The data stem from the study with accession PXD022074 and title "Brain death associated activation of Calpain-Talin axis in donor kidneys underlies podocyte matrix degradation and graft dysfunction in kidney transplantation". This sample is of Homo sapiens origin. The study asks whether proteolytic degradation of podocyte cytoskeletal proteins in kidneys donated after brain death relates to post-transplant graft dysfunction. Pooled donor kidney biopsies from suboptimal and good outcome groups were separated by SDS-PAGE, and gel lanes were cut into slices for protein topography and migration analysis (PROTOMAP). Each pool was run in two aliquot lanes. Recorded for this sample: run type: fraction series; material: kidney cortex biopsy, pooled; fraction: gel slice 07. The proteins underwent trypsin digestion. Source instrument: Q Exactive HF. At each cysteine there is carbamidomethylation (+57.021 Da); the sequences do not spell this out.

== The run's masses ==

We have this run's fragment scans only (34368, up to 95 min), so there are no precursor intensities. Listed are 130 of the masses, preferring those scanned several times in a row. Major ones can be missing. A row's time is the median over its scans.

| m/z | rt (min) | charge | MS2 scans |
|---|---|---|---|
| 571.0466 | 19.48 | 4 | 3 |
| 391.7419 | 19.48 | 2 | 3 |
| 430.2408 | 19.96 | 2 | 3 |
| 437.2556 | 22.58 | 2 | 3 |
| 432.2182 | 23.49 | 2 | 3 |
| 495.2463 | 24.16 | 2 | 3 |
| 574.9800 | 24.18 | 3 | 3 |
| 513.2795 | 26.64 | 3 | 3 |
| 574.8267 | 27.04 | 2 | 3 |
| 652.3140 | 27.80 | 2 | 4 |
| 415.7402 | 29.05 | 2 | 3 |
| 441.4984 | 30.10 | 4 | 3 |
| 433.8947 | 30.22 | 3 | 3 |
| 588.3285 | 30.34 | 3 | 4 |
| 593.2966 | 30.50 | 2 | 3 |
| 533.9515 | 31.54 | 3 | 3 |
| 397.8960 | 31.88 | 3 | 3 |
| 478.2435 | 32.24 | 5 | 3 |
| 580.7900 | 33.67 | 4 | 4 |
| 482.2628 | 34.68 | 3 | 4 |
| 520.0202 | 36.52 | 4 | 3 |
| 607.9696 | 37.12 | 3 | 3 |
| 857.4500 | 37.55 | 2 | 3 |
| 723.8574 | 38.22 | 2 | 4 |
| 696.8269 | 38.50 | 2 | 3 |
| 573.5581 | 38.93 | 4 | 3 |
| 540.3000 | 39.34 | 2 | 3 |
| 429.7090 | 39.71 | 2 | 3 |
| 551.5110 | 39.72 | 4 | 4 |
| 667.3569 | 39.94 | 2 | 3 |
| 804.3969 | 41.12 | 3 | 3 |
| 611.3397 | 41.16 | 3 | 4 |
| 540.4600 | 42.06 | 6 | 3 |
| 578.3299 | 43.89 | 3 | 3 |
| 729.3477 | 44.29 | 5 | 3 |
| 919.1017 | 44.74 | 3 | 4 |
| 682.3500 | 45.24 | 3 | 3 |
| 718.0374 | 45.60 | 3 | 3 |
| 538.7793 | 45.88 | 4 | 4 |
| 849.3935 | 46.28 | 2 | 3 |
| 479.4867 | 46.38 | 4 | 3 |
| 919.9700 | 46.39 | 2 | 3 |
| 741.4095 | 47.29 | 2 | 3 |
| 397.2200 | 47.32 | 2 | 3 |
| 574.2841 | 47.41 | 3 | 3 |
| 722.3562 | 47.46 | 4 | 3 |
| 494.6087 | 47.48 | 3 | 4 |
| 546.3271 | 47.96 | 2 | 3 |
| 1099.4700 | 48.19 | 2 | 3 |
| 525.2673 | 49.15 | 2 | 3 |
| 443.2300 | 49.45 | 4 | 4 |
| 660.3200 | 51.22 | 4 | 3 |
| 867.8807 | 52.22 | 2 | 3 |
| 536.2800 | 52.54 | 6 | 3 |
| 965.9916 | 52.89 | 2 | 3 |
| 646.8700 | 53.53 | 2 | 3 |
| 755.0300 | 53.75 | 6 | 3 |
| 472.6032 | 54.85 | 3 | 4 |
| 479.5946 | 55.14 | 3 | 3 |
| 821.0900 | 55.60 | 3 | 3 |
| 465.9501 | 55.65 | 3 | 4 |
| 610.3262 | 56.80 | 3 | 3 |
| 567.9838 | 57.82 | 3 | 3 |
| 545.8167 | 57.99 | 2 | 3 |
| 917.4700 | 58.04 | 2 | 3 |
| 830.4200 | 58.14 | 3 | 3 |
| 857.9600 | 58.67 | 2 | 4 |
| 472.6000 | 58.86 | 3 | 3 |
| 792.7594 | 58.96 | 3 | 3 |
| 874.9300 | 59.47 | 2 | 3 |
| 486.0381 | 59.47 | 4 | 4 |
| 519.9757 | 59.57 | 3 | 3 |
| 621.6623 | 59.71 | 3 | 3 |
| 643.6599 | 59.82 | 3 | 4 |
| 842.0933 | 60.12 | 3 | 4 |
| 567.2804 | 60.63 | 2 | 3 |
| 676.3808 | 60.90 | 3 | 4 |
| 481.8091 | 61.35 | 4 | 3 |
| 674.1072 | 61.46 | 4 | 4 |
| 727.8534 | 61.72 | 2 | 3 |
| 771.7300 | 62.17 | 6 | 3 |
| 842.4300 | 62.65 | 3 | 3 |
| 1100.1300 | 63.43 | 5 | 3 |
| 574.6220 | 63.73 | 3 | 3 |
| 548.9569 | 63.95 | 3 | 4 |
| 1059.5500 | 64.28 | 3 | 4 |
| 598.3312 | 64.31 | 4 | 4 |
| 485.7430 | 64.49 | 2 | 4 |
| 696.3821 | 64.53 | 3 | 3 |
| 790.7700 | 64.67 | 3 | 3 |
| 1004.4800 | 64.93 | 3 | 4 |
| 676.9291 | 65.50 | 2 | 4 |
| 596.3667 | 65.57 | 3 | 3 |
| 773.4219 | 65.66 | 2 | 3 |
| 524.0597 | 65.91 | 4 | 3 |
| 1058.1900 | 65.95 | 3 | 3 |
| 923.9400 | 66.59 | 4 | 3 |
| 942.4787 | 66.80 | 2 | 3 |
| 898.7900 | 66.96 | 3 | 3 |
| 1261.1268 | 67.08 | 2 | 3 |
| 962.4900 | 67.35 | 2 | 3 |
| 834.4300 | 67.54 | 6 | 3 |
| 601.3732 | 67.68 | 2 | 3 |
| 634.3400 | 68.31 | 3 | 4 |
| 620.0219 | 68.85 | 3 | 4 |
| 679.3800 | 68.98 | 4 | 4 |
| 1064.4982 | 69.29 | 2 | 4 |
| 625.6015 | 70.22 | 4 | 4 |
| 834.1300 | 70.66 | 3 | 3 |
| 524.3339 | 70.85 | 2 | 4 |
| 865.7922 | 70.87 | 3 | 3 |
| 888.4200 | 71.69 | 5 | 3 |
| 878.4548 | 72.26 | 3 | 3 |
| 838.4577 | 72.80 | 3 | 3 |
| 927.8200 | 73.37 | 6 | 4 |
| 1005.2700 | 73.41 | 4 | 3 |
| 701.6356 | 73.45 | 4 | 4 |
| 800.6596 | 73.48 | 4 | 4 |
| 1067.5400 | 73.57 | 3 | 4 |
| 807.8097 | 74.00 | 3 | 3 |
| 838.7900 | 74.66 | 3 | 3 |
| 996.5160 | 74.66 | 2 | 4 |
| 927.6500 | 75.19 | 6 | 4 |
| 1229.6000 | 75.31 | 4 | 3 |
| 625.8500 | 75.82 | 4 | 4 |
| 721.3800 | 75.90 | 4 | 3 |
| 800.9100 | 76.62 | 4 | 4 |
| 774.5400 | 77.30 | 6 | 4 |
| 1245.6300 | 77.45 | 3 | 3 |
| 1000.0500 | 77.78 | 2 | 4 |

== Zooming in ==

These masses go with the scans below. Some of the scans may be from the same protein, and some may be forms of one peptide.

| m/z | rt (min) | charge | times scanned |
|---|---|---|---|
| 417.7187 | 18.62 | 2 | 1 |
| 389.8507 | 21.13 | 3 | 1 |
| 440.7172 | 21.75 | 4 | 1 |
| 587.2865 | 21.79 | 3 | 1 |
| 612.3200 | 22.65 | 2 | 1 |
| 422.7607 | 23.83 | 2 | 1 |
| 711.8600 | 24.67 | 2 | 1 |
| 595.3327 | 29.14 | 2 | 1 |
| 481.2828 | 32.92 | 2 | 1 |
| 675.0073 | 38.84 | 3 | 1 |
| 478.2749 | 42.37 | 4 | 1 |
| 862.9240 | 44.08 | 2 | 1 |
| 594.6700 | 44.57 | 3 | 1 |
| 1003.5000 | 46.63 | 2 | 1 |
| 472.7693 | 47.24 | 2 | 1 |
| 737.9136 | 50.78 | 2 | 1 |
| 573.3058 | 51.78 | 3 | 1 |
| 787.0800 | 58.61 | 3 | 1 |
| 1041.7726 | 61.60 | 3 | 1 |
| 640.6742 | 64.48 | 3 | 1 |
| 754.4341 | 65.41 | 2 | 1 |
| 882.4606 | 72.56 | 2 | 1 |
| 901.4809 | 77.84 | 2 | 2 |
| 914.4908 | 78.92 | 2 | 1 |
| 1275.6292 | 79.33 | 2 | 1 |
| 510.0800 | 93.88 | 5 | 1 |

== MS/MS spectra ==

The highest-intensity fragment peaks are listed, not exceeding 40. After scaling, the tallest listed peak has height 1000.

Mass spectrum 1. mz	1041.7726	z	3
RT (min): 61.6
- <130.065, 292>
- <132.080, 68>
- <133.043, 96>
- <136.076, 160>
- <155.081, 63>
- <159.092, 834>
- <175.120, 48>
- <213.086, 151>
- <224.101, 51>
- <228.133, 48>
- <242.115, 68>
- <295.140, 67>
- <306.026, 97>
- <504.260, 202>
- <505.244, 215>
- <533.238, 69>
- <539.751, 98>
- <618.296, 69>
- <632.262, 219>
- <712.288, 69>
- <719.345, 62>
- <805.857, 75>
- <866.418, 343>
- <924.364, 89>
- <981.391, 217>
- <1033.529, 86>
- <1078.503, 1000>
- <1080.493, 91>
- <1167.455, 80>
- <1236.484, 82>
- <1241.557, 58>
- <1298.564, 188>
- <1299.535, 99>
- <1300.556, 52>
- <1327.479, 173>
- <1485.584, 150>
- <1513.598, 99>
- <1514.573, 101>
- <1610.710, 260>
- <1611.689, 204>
Assignment: TRDGSDYEGWCWPGSAGYPDFTNPTMR
Confidence: very high, 99%
Protein: Neutral alpha-glucosidase AB (GANAB, Q14697)
Assignments:
* 1078.503 = y9
* 159.092 = imm W
* 866.418 = y7
* 1610.710 = y15
* 632.262 = b6
* 981.391 = b9
* 504.260 = y4
* 1298.564 = y11
* 1327.479 = b11
* 136.076 = imm Y
* 213.086 = int PD
* 1485.584 = a12
* 1513.598 = b12
* 539.751 = y9 2+
* 133.043 = imm C(cam)
* 924.364 = b8
* 1167.455 = b10
* 805.857 = y15 2+
* 618.296 = y5
* 242.115 = int PGS
* 155.081 = int PG
* 719.345 = y6
* 1241.557 = y10
* 224.101 = int PGS-H2O
* 175.120 = y1

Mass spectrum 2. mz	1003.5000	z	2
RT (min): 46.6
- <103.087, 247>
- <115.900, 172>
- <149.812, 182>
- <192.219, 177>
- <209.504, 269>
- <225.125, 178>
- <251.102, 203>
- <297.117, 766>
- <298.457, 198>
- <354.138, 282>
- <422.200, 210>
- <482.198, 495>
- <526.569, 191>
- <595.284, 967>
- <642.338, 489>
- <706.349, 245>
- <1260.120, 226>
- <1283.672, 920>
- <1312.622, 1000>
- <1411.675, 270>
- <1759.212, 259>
Assignment: [Gln->pyro-Glu]-QGQGQLVTCSGAFKEGSLR
Confidence: high, 90%
Protein: DNA damage-binding protein 1 (DDB1, Q16531)
Assignments:
* 1312.622 = y12
* 595.284 = b6
* 297.117 = b3
* 482.198 = b5
* 354.138 = b4
* 706.349 = y13 2+

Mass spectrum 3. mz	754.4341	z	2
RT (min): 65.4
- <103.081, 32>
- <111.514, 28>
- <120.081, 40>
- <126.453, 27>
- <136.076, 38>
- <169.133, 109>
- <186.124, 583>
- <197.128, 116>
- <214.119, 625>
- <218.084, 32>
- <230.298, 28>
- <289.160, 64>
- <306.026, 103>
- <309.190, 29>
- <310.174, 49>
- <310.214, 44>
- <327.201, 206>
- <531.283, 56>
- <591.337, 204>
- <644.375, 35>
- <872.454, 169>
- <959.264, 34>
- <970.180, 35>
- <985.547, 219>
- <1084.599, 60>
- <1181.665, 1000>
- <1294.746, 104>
Assignment: NVLPVLNNLLENR
Confidence: very high, 99%
Protein: von Willebrand factor A domain-containing protein 8 (VWA8, A3KMH1)
Assignments:
* 1181.665 = y10
* 214.119 = b2
* 186.124 = a2
* 985.547 = y8
* 327.201 = b3
* 591.337 = y10 2+
* 872.454 = y7
* 197.128 = int PV
* 169.133 = int PV-CO
* 1294.746 = y11
* 289.160 = y2
* 1084.599 = y9
* 531.283 = y4
* 310.174 = b3-NH3
* 310.214 = int VLP
* 644.375 = y5
* 309.190 = b3-H2O

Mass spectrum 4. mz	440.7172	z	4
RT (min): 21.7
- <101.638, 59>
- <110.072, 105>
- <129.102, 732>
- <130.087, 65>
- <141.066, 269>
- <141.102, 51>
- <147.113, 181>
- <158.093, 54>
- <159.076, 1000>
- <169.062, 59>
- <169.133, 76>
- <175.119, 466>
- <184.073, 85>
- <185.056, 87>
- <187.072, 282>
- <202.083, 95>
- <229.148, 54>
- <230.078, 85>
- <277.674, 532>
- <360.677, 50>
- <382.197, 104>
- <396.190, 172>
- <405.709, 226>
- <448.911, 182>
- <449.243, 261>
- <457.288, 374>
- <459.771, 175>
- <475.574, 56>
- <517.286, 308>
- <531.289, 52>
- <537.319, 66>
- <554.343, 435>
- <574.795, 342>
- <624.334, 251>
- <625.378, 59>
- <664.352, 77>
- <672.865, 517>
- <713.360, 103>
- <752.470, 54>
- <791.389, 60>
Assignment: DANDPVDDRHAPPGKR
Confidence: very high, 99%
Protein: Pre-mRNA-processing factor 6 (PRPF6, O94906)
Assignments:
* 159.076 = a2
* 277.674 = y5 2+
* 672.865 = y12 2+
* 175.119 = y1
* 554.343 = y5
* 457.288 = y4
* 574.795 = y10 2+
* 517.286 = y9 2+
* 187.072 = b2
* 449.243 = y12 3+ 13C
* 624.334 = y11 2+
* 448.911 = y12 3+
* 459.771 = y8 2+
* 110.072 = imm H
* 202.083 = int ND-CO
* 230.078 = int ND
* 664.352 = y12-NH3 2+
* 537.319 = y5-NH3
* 169.062 = b2-H2O
* 625.378 = y6
* 158.093 = y1-NH3
* 229.148 = y4 2+

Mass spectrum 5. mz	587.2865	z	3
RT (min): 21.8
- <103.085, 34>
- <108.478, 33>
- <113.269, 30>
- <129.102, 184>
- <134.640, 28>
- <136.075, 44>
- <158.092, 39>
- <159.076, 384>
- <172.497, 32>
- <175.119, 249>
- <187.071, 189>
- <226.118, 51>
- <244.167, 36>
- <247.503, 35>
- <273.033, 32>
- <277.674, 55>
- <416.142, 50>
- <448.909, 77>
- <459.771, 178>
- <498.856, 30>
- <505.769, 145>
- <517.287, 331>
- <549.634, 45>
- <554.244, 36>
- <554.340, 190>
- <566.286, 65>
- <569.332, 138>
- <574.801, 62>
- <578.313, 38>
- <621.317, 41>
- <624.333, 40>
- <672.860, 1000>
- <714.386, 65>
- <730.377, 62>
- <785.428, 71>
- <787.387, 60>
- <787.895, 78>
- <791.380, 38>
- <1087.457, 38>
The same neutral mass as scan 4, at another charge and at about the same time. Shared peaks include that scan's y1, y5, y5 2+, y8 2+, y9 2+, y10 2+, y11 2+ and y12 2+.
Assignment: DANDPVDDRHAPPGKR
Confidence: very high, 99%
Protein: Pre-mRNA-processing factor 6 (PRPF6, O94906)
Assignments:
* 672.860 = y12 2+
* 159.076 = a2
* 517.287 = y9 2+
* 175.119 = y1
* 554.340 = y5
* 187.071 = b2
* 459.771 = y8 2+
* 787.895 = y14 2+ 13C
* 566.286 = y10-NH3 2+
* 730.377 = y13 2+
* 574.801 = y10 2+
* 787.387 = y14 2+
* 277.674 = y5 2+
* 416.142 = b4
* 624.333 = y11 2+
* 158.092 = y1-NH3

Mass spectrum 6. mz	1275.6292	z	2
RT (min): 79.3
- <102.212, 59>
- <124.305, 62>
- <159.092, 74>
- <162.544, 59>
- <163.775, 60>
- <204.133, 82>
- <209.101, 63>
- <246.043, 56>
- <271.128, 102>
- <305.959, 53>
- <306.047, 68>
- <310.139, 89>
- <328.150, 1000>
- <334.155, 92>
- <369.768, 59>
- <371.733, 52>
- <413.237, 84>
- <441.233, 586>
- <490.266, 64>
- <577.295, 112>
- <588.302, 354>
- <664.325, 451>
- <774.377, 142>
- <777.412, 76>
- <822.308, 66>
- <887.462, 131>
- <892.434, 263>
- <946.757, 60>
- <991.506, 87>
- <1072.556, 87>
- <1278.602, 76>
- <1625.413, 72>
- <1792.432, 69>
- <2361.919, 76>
Assignment: [Acetyl]-DLGIFWLNAAETWVDISSNTAGK
Confidence: high, 90%
Protein: Neutral alpha-glucosidase AB (GANAB, Q14697)
Assignments:
* 328.150 = b3
* 441.233 = b4
* 664.325 = y7
* 588.302 = b5
* 892.434 = y9
* 774.377 = b6
* 887.462 = b7
* 577.295 = y6
* 271.128 = b2
* 334.155 = int FW
* 310.139 = b3-H2O
* 1072.556 = b9
* 991.506 = y10
* 413.237 = a4
* 204.133 = y2
* 777.412 = y8
* 159.092 = imm W
* 490.266 = y5

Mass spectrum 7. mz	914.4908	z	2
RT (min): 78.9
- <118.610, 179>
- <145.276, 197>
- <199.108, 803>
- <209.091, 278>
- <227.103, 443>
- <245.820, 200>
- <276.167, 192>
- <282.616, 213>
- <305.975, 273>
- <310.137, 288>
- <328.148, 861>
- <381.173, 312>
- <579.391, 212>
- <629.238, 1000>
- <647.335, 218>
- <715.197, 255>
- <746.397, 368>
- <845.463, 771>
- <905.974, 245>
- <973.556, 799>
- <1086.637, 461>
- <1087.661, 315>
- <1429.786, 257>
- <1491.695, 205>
Assignment: [Delta:H(2)C(2)]-EATADDLIKVVEELTR
Confidence: high, 90%
Protein: DNA damage-binding protein 1 (DDB1, Q16531)
Assignments:
* 629.238 = b6
* 328.148 = b3
* 199.108 = a2
* 973.556 = y8
* 845.463 = y7
* 1086.637 = y9
* 227.103 = b2
* 746.397 = y6
* 381.173 = b4-H2O
* 310.137 = b3-H2O
* 209.091 = b2-H2O
* 1429.786 = y12
* 905.974 = precursor-NH3 2+
* 647.335 = y5
* 276.167 = y2

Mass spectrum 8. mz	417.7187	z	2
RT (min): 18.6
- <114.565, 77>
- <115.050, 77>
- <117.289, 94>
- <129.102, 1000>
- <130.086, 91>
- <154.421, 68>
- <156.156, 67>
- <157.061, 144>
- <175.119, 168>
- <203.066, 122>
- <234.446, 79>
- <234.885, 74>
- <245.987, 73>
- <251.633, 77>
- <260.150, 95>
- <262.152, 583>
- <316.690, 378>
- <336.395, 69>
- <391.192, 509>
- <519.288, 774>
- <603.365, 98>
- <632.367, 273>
Assignment: SDIKESR
Confidence: very high, 99%
Protein: Exosome complex exonuclease RRP44 (DIS3, Q9Y2L1)
Assignments:
* 519.288 = y4
* 262.152 = y2
* 391.192 = y3
* 316.690 = y5 2+
* 632.367 = y5
* 175.119 = y1
* 203.066 = b2
* 260.150 = y4 2+
* 251.633 = y4-NH3 2+

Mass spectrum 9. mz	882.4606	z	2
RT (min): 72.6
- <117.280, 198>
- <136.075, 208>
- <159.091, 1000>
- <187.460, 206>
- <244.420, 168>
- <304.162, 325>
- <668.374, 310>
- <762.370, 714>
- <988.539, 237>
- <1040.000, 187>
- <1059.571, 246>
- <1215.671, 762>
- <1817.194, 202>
Assignment: YAWQGVALLPFVDER
Confidence: high, 90%
Protein: 5'-3' exoribonuclease 2 (XRN2, Q9H0D6)
Assignments:
* 159.091 = imm W
* 1215.671 = y11
* 762.370 = y6
* 304.162 = y2
* 1059.571 = y9
* 988.539 = y8
* 136.075 = imm Y

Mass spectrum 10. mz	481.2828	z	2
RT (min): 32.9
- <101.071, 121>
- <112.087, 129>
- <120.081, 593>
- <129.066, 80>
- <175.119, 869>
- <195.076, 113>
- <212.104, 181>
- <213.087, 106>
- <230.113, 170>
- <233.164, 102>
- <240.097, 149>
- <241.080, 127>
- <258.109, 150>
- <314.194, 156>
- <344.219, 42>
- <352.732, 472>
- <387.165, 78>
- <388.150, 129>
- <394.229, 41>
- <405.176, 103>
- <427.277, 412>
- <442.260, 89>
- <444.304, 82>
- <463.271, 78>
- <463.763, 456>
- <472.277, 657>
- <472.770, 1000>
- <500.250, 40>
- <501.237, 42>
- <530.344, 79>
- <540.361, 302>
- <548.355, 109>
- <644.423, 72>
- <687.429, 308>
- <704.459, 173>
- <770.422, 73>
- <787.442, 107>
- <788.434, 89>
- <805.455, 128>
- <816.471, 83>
Assignment: QEFLLRR
Confidence: high, 95%
Protein: Neutral alpha-glucosidase AB (GANAB, Q14697)
Assignments:
* 472.770 = precursor-NH3 2+
* 175.119 = y1
* 472.277 = precursor-H2O 2+
* 120.081 = imm F
* 352.732 = y5 2+
* 427.277 = y3-NH3
* 687.429 = y5-NH3
* 540.361 = y4-NH3
* 704.459 = y5
* 230.113 = a2
* 314.194 = y2-NH3
* 258.109 = b2
* 240.097 = b2-H2O
* 112.087 = imm R-NH3
* 388.150 = b3-NH3
* 241.080 = b2-NH3
* 101.071 = a1
* 787.442 = b6
* 405.176 = b3
* 816.471 = y6-NH3
* 444.304 = y3
* 530.344 = int FLLR
* 387.165 = b3-H2O
* 770.422 = b6-NH3
* 344.219 = y5-NH3 2+
* 501.237 = b4-NH3
* 394.229 = b6 2+
* 500.250 = b4-H2O

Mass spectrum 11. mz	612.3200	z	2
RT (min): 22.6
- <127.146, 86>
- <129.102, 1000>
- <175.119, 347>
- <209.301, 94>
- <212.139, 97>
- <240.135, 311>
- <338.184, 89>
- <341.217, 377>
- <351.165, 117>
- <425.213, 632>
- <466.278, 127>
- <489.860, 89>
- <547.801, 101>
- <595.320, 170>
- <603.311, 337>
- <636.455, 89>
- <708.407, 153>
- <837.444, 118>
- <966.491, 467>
Assignment: EKEEIEKYR
Confidence: very high, 99%
Protein: Pre-mRNA-processing factor 6 (PRPF6, O94906)
Assignments:
* 966.491 = y7
* 175.119 = y1
* 603.311 = precursor-H2O 2+
* 240.135 = b2-H2O
* 595.320 = y4
* 708.407 = y5
* 466.278 = y3
* 837.444 = y6
* 547.801 = y8 2+
* 338.184 = y2

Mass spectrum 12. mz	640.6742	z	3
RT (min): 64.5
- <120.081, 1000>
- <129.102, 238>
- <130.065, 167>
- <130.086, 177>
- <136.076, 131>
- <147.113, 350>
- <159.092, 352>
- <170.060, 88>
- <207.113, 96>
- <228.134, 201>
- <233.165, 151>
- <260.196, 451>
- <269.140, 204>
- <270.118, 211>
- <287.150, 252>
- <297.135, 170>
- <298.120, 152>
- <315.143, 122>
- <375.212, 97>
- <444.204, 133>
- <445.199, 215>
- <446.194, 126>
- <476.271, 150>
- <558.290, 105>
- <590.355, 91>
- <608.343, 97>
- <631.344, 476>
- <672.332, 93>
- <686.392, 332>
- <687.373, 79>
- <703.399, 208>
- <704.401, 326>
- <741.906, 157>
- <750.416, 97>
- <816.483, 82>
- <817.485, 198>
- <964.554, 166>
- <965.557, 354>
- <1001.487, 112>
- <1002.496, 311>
Assignment: YAWQGVALLPFVDERR
Confidence: low, 60%
Protein: 5'-3' exoribonuclease 2 (XRN2, Q9H0D6), if the peptide is right
Assignments:
* 120.081 = imm F
* 159.092 = imm W
* 686.392 = y12 2+
* 228.134 = int GVA
* 741.906 = y13-NH3 2+
* 136.076 = imm Y
* 750.416 = y13 2+
* 608.343 = y10 2+
* 207.113 = a2

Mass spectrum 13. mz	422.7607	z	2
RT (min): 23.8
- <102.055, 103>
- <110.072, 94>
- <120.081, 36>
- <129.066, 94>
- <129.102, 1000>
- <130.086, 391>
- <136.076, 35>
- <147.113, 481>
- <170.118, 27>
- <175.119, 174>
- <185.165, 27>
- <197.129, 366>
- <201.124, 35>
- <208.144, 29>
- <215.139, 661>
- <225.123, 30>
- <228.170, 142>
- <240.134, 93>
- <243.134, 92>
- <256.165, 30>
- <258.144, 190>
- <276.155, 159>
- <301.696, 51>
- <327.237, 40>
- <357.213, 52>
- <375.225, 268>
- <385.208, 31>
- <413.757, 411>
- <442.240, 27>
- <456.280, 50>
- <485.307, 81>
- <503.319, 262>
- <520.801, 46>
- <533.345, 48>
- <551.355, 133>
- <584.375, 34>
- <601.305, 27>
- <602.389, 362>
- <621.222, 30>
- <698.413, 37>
Assignment: EIVKVEK
Confidence: high, 95%
Protein: von Willebrand factor A domain-containing protein 8 (VWA8, A3KMH1)
Assignments:
* 129.102 = y1-H2O
* 215.139 = a2
* 147.113 = y1
* 413.757 = precursor-H2O 2+
* 130.086 = y1-NH3
* 602.389 = y5
* 375.225 = y3
* 503.319 = y4
* 258.144 = y2-H2O
* 276.155 = y2
* 228.170 = int VK
* 551.355 = b5-H2O
* 102.055 = a1
* 243.134 = b2
* 485.307 = y4-H2O
* 357.213 = y3-H2O
* 301.696 = y5 2+
* 456.280 = int VKVE
* 327.237 = int VKV
* 698.413 = b6
* 584.375 = y5-H2O
* 225.123 = b2-H2O

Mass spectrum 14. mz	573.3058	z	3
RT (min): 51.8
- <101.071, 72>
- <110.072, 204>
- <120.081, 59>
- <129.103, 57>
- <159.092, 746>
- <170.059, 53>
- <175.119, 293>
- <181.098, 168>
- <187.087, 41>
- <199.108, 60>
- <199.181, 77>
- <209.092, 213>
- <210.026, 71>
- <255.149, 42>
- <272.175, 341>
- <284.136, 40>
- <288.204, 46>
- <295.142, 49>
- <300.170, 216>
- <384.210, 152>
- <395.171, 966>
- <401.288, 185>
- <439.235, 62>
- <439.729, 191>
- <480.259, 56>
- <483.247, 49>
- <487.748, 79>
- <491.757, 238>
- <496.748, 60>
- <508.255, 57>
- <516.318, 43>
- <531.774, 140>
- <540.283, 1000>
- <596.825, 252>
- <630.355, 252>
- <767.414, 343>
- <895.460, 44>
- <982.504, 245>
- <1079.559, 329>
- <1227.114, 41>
Assignment: EPWLLPSQHNDIIR
Confidence: very high, 99%
Protein: Neutral alpha-glucosidase AB (GANAB, Q14697)
Assignments:
* 540.283 = y9 2+
* 395.171 = b3-H2O
* 159.092 = imm W
* 767.414 = y6
* 272.175 = int WL-CO
* 1079.559 = y9
* 175.119 = y1
* 630.355 = y5
* 596.825 = y10 2+
* 982.504 = y8
* 491.757 = y8 2+
* 300.170 = int WL
* 209.092 = b2-H2O
* 110.072 = imm H
* 439.729 = y7-NH3 2+
* 401.288 = y3
* 384.210 = y6 2+
* 531.774 = y9-NH3 2+
* 101.071 = imm Q
* 439.235 = y7-H2O 2+
* 199.108 = a2
* 508.255 = b4-H2O
* 483.247 = y8-NH3 2+
* 288.204 = y2
* 895.460 = y7
* 516.318 = y4

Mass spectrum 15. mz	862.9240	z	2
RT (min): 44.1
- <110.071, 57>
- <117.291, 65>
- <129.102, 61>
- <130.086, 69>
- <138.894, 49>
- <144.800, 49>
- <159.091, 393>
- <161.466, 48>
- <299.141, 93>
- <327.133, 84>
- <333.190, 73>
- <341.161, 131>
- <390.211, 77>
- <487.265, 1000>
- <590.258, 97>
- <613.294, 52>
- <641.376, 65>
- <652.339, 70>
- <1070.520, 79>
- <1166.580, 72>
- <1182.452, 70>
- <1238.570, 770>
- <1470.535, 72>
Assignment: YYIADRLNNDPGWK
Confidence: high, 90%
Protein: 5'-3' exoribonuclease 2 (XRN2, Q9H0D6)
Assignments:
* 487.265 = y4
* 1238.570 = b10
* 159.091 = imm W
* 341.161 = int PGW
* 299.141 = a2
* 327.133 = b2
* 390.211 = y3
* 333.190 = y2
* 130.086 = y1-NH3
* 129.102 = y1-H2O

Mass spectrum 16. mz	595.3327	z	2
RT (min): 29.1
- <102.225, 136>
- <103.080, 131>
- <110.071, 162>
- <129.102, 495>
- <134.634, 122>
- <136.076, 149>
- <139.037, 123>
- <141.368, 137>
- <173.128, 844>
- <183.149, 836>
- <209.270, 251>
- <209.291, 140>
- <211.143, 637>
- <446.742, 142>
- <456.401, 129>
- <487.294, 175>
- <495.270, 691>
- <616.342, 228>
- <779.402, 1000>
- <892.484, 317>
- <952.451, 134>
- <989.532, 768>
Assignment: TVPLYESPRK
Confidence: very high, 99%
Protein: DNA damage-binding protein 1 (DDB1, Q16531)
Assignments:
* 779.402 = y6
* 173.128 = a2
* 183.149 = int PL-CO
* 989.532 = y8
* 495.270 = y8 2+
* 211.143 = int PL
* 129.102 = y1-H2O
* 892.484 = y7
* 616.342 = y5
* 487.294 = y4
* 136.076 = imm Y
* 446.742 = y7 2+

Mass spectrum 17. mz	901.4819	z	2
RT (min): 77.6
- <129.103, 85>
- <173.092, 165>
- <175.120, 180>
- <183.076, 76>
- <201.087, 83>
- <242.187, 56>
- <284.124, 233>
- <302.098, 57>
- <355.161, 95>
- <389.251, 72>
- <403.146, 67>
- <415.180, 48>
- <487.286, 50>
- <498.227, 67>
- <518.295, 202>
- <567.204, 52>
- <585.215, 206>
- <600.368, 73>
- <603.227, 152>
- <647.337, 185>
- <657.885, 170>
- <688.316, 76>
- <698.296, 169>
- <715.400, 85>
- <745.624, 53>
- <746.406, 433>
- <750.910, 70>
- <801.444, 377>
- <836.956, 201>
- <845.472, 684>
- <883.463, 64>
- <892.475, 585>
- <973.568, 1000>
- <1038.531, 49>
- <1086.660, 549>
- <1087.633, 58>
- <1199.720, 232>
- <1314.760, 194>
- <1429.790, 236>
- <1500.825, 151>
Relative to scan 7, the neutral mass is about 26.02 Da lighter. The peaks in common include scan 7's y5, y6, y7, y8, y9 and y12. Moved by the same mass: scan 7's b2 to 201.087, b6 to 603.227.
Assignment: EATADDLIKVVEELTR
Confidence: very high, 99%
Protein: DNA damage-binding protein 1 (DDB1, Q16531)
Assignments:
* 973.568 = y8
* 845.472 = y7
* 892.475 = precursor-H2O 2+
* 1086.660 = y9
* 746.406 = y6
* 801.444 = y14 2+
* 1429.790 = y12
* 284.124 = b3-H2O
* 1199.720 = y10
* 585.215 = b6-H2O
* 518.295 = y4
* 836.956 = y15 2+
* 1314.760 = y11
* 647.337 = y5
* 175.120 = y1
* 657.885 = y11 2+
* 698.296 = b7-H2O
* 173.092 = a2
* 603.227 = b6
* 1500.825 = y13
* 355.161 = b4-H2O
* 715.400 = y12 2+
* 201.087 = b2
* 183.076 = b2-H2O
* 600.368 = y10 2+
* 389.251 = y3
* 750.910 = y13 2+
* 403.146 = int TADD
* 302.098 = int ADD
* 242.187 = int IK
* 487.286 = y8 2+
* 1038.531 = b10-H2O
* 415.180 = int ADDL

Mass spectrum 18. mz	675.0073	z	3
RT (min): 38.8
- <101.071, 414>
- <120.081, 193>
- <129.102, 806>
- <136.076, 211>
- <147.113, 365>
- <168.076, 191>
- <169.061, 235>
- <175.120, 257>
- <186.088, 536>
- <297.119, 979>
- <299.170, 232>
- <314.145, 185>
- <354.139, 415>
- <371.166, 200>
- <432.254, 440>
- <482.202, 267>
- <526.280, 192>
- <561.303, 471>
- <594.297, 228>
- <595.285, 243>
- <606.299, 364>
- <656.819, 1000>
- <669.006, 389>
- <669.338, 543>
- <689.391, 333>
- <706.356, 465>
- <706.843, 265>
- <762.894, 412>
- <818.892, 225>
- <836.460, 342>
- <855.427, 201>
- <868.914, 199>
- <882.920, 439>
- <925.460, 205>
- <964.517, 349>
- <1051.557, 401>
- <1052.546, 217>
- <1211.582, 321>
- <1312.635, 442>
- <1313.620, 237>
Assignment: QGQGQLVTCSGAFKEGSLR
Confidence: very high, 99%
Protein: DNA damage-binding protein 1 (DDB1, Q16531)
Assignments:
* 656.819 = y12 2+
* 297.119 = b3-NH3
* 669.338 = precursor-NH3 3+
* 186.088 = b2
* 561.303 = y5
* 706.356 = y13 2+
* 1312.635 = y12
* 432.254 = y4
* 354.139 = b4-NH3
* 101.071 = a1
* 762.894 = y14 2+
* 1051.557 = y10
* 669.006 = precursor-H2O 3+
* 606.299 = y11 2+
* 964.517 = y9
* 836.460 = y7
* 689.391 = y6
* 1211.582 = y11
* 482.202 = b5-NH3
* 175.120 = y1
* 595.285 = b6-NH3
* 169.061 = b2-NH3
* 299.170 = int GQL
* 594.297 = b6-H2O
* 855.427 = y16 2+
* 371.166 = b4
* 120.081 = imm F
* 526.280 = y10 2+
* 168.076 = b2-H2O
* 314.145 = b3

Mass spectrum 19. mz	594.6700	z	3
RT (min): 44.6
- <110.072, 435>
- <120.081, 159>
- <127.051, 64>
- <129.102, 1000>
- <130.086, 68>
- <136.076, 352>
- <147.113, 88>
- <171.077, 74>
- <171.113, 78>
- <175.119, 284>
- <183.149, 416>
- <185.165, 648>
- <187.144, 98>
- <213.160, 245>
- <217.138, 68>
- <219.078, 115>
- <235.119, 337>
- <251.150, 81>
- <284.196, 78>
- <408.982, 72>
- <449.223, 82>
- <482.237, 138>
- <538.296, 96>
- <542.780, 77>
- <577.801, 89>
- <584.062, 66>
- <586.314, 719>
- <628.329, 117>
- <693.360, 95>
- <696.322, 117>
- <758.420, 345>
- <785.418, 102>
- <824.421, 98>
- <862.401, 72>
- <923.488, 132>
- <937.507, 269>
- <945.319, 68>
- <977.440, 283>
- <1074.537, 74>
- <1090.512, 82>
Assignment: LVAIVDPHIKVDSGYR
Confidence: very high, 99%
Protein: Neutral alpha-glucosidase AB (GANAB, Q14697)
Assignments:
* 586.314 = y10 2+
* 185.165 = a2
* 110.072 = imm H
* 136.076 = imm Y
* 235.119 = int PH
* 175.119 = y1
* 937.507 = y8
* 213.160 = b2
* 482.237 = y4
* 696.322 = y6
* 785.418 = y14 2+
* 824.421 = y7
* 693.360 = y12 2+
* 577.801 = y10-NH3 2+
* 251.150 = int HI
* 284.196 = b3
* 171.113 = int VA

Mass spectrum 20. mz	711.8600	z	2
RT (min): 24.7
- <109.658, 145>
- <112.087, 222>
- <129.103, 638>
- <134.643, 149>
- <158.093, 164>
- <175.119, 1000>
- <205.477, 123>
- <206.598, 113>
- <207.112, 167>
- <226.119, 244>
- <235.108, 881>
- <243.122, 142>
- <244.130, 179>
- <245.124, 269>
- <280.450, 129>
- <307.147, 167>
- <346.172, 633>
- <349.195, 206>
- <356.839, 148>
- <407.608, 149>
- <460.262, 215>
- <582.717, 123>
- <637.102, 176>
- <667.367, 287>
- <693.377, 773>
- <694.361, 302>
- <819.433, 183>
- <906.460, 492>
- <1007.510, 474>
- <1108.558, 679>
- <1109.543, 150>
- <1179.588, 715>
Assignment: DKATTSGSNSISVR
Confidence: high, 90%
Protein: Ankyrin repeat and LEM domain-containing protein 2 (ANKLE2, Q86XL3)
Assignments:
* 175.119 = y1
* 1179.588 = y12
* 1108.558 = y11
* 906.460 = y9
* 1007.510 = y10
* 226.119 = b2-H2O
* 112.087 = imm R-NH3
* 819.433 = y8
* 244.130 = b2
* 158.093 = y1-NH3

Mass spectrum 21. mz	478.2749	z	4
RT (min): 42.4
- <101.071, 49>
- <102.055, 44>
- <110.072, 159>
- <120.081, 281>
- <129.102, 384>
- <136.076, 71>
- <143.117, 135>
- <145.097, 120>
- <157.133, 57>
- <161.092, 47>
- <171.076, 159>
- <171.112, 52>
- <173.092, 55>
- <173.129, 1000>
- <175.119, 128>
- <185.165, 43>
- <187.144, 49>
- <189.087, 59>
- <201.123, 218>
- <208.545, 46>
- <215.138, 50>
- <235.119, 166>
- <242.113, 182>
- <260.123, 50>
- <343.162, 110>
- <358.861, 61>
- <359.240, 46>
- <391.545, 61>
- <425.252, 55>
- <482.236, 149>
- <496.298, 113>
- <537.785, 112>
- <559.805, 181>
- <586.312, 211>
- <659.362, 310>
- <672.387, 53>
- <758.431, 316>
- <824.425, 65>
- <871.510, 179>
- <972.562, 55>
Relative to scan 19, this peptide measures about 128.08 Da heavier. The peaks in common include scan 19's y1, y4, y7 and y10 2+.
Assignment: KLVAIVDPHIKVDSGYR
Confidence: high, 90%
Protein: Neutral alpha-glucosidase AB (GANAB, Q14697)
Assignments:
* 586.312 = y10 2+
* 110.072 = imm H
* 482.236 = y4
* 175.119 = y1
* 537.785 = y9 2+
* 136.076 = imm Y
* 824.425 = y7
* 358.861 = y9 3+

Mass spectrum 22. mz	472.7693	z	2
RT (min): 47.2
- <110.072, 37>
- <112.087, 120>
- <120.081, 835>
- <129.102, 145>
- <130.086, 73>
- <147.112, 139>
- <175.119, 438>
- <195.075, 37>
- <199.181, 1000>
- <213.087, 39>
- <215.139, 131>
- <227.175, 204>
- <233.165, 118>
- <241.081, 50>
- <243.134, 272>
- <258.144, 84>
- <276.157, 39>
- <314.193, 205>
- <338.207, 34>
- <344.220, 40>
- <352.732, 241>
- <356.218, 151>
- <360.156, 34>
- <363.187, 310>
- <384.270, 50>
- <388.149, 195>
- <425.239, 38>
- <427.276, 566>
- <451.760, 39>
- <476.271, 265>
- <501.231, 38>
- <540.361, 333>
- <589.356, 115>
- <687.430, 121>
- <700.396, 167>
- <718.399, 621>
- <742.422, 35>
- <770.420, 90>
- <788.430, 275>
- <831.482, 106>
Relative to scan 10, this peptide measures about 17.03 Da lighter. Recurring here: that scan's y1 and y5 2+. Shifted by that mass: that scan's b2 to 241.081, b3 to 388.149, b6 to 770.420.
Assignment: [Gln->pyro-Glu]-QEFLLRR
Confidence: high, 90%
Protein: Neutral alpha-glucosidase AB (GANAB, Q14697)
Assignments:
* 120.081 = imm F
* 427.276 = y3-NH3
* 175.119 = y1
* 540.361 = y4-NH3
* 352.732 = y5 2+
* 314.193 = y2-NH3
* 388.149 = b3
* 687.430 = y5-NH3
* 112.087 = imm R-NH3
* 770.420 = b6
* 241.081 = b2
* 344.220 = y5-NH3 2+
* 213.087 = a2
* 501.231 = b4
* 742.422 = a6
* 360.156 = a3
Another precursor seems to contribute: LIEILSEK/2 at m/z 472.79, with y1 147.112, b2 227.175, y2 276.157, b3 356.218, y3 363.187, y4 476.271, y5 589.356, y6 718.399, y7 831.482

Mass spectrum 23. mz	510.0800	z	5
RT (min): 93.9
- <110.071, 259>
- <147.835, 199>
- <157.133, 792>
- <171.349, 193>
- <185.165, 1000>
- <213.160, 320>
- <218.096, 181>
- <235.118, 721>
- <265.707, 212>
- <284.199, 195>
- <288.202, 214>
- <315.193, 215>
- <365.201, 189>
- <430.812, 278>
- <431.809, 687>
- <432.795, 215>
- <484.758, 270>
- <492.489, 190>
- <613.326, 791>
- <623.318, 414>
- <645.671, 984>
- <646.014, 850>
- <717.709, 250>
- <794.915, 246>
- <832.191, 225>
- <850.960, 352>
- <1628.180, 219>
Assignment: LVAIVDPHIKVDSGYRVHEELR with an M+1 precursor
Confidence: high, 90%
Protein: Neutral alpha-glucosidase AB (GANAB, Q14697)
Assignments:
* 185.165 = a2
* 645.671 = y16 3+
* 613.326 = y15 3+
* 235.118 = int PH
* 623.318 = y10 2+
* 850.960 = y14 2+
* 213.160 = b2
* 110.071 = imm H
* 288.202 = y2
* 284.199 = b3

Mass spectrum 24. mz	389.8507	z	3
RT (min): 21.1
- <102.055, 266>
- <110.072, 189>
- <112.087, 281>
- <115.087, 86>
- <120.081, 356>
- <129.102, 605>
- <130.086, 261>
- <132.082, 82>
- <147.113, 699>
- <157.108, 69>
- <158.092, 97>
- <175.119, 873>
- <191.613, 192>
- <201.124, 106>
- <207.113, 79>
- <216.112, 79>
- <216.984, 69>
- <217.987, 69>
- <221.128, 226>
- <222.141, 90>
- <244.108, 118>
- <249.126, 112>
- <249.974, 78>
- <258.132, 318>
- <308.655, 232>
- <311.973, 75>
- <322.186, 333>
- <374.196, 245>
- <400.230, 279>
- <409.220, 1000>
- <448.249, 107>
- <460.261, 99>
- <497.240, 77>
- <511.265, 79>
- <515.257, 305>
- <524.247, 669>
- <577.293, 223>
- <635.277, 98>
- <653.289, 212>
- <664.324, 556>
Assignment: RKDDEDSFR
Confidence: very high, 99%
Protein: 5'-3' exoribonuclease 2 (XRN2, Q9H0D6)
Assignments:
* 409.220 = y3
* 175.119 = y1
* 524.247 = y4
* 120.081 = imm F
* 322.186 = y2
* 258.132 = b4 2+
* 515.257 = b4
* 112.087 = imm R-NH3
* 400.230 = b3
* 102.055 = imm E
* 653.289 = y5
* 191.613 = b3-H2O 2+
* 249.126 = b4-H2O 2+
* 635.277 = y5-H2O
* 158.092 = y1-NH3
* 157.108 = y1-H2O

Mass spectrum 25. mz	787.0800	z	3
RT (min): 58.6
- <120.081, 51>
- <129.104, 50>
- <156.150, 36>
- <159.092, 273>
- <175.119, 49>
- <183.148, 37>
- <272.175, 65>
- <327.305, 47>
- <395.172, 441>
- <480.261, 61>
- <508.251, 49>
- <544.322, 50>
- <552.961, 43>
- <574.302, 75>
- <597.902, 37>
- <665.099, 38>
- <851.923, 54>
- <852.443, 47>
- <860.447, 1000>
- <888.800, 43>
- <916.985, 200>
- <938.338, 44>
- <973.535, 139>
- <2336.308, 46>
Assignment: EPWLLPSQHNDIIRDALGQR with an M+1 precursor
Confidence: high, 90%
Protein: Neutral alpha-glucosidase AB (GANAB, Q14697)
Assignments:
* 860.447 = y15 2+
* 395.172 = b3-H2O
* 159.092 = imm W
* 916.985 = y16 2+
* 973.535 = y17 2+
* 544.322 = y5
* 175.119 = y1
* 508.251 = b4-H2O

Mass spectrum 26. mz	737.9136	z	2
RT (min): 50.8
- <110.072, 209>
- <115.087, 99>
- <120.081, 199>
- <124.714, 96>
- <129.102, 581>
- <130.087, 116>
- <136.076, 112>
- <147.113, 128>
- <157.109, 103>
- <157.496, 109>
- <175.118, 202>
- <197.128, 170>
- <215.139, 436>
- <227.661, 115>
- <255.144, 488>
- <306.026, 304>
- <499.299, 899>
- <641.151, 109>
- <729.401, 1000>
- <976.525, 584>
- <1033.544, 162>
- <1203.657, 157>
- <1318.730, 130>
Assignment: RLLYMAIDGVAPR
Confidence: high, 90%
Protein: 5'-3' exoribonuclease 2 (XRN2, Q9H0D6)
Assignments:
* 729.401 = precursor-NH3 2+
* 499.299 = y5
* 976.525 = b8
* 255.144 = y2-NH3
* 175.118 = y1
* 1033.544 = b9
* 1203.657 = b11
* 1318.730 = y12
* 136.076 = imm Y
* 157.109 = y1-H2O

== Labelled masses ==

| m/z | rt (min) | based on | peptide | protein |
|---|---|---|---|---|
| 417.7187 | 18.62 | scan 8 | SDIKESR | DIS3 |
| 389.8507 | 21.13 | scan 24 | RKDDEDSFR | XRN2 |
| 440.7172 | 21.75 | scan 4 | DANDPVDDRHAPPGKR | PRPF6 |
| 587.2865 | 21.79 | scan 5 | DANDPVDDRHAPPGKR | PRPF6 |
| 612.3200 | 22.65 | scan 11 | EKEEIEKYR | PRPF6 |
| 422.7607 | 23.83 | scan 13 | EIVKVEK | VWA8 |
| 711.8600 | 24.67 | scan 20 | DKATTSGSNSISVR | ANKLE2 |
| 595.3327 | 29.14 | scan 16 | TVPLYESPRK | DDB1 |
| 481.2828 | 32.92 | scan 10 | QEFLLRR | GANAB |
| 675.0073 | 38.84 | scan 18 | QGQGQLVTCSGAFKEGSLR | DDB1 |
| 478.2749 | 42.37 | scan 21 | KLVAIVDPHIKVDSGYR | GANAB |
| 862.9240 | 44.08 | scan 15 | YYIADRLNNDPGWK | XRN2 |
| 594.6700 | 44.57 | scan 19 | LVAIVDPHIKVDSGYR | GANAB |
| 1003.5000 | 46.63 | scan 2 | [Gln->pyro-Glu]-QGQGQLVTCSGAFKEGSLR | DDB1 |
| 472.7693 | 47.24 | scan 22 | [Gln->pyro-Glu]-QEFLLRR | GANAB |
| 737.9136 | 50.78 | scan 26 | RLLYMAIDGVAPR | XRN2 |
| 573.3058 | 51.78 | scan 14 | EPWLLPSQHNDIIR | GANAB |
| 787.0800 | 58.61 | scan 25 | EPWLLPSQHNDIIRDALGQR with an M+1 precursor | GANAB |
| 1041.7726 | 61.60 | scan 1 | TRDGSDYEGWCWPGSAGYPDFTNPTMR | GANAB |
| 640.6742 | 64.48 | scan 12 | YAWQGVALLPFVDERR (uncertain) | XRN2, if the peptide is right |
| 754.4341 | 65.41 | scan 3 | NVLPVLNNLLENR | VWA8 |
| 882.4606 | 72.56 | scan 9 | YAWQGVALLPFVDER | XRN2 |
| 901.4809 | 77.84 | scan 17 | EATADDLIKVVEELTR | DDB1 |
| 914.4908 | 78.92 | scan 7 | [Delta:H(2)C(2)]-EATADDLIKVVEELTR | DDB1 |
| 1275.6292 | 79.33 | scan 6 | [Acetyl]-DLGIFWLNAAETWVDISSNTAGK | GANAB |
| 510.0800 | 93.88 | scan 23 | LVAIVDPHIKVDSGYRVHEELR with an M+1 precursor | GANAB |

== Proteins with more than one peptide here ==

- Scans 1, 6, 10, 14, 19, 21, 22, 23 and 25: 8 peptides of Neutral alpha-glucosidase AB (GANAB, Q14697). These scans cover residues 310-332, 462-484, 492-518, 685-704 and 858-864 of its 944 residues.
- Scans 2, 7, 16, 17 and 18: 3 peptides of DNA damage-binding protein 1 (DDB1, Q16531). These scans cover residues 370-388, 714-723 and 1123-1138 of its 1140 residues.
- Scans 3 and 13: 2 peptides of von Willebrand factor A domain-containing protein 8 (VWA8, A3KMH1). These scans cover residues 184-196 and 375-381 of its 1905 residues.
- Scans 4, 5 and 11: 2 peptides of Pre-mRNA-processing factor 6 (PRPF6, O94906). These scans cover residues 39-54 and 124-132 of its 941 residues.
- Scans 9, 15, 24 and 26: 4 peptides of 5'-3' exoribonuclease 2 (XRN2, Q9H0D6). These scans cover residues 96-108, 176-189, 407-415 and 642-656 of its 950 residues. Scan 12 may belong here too.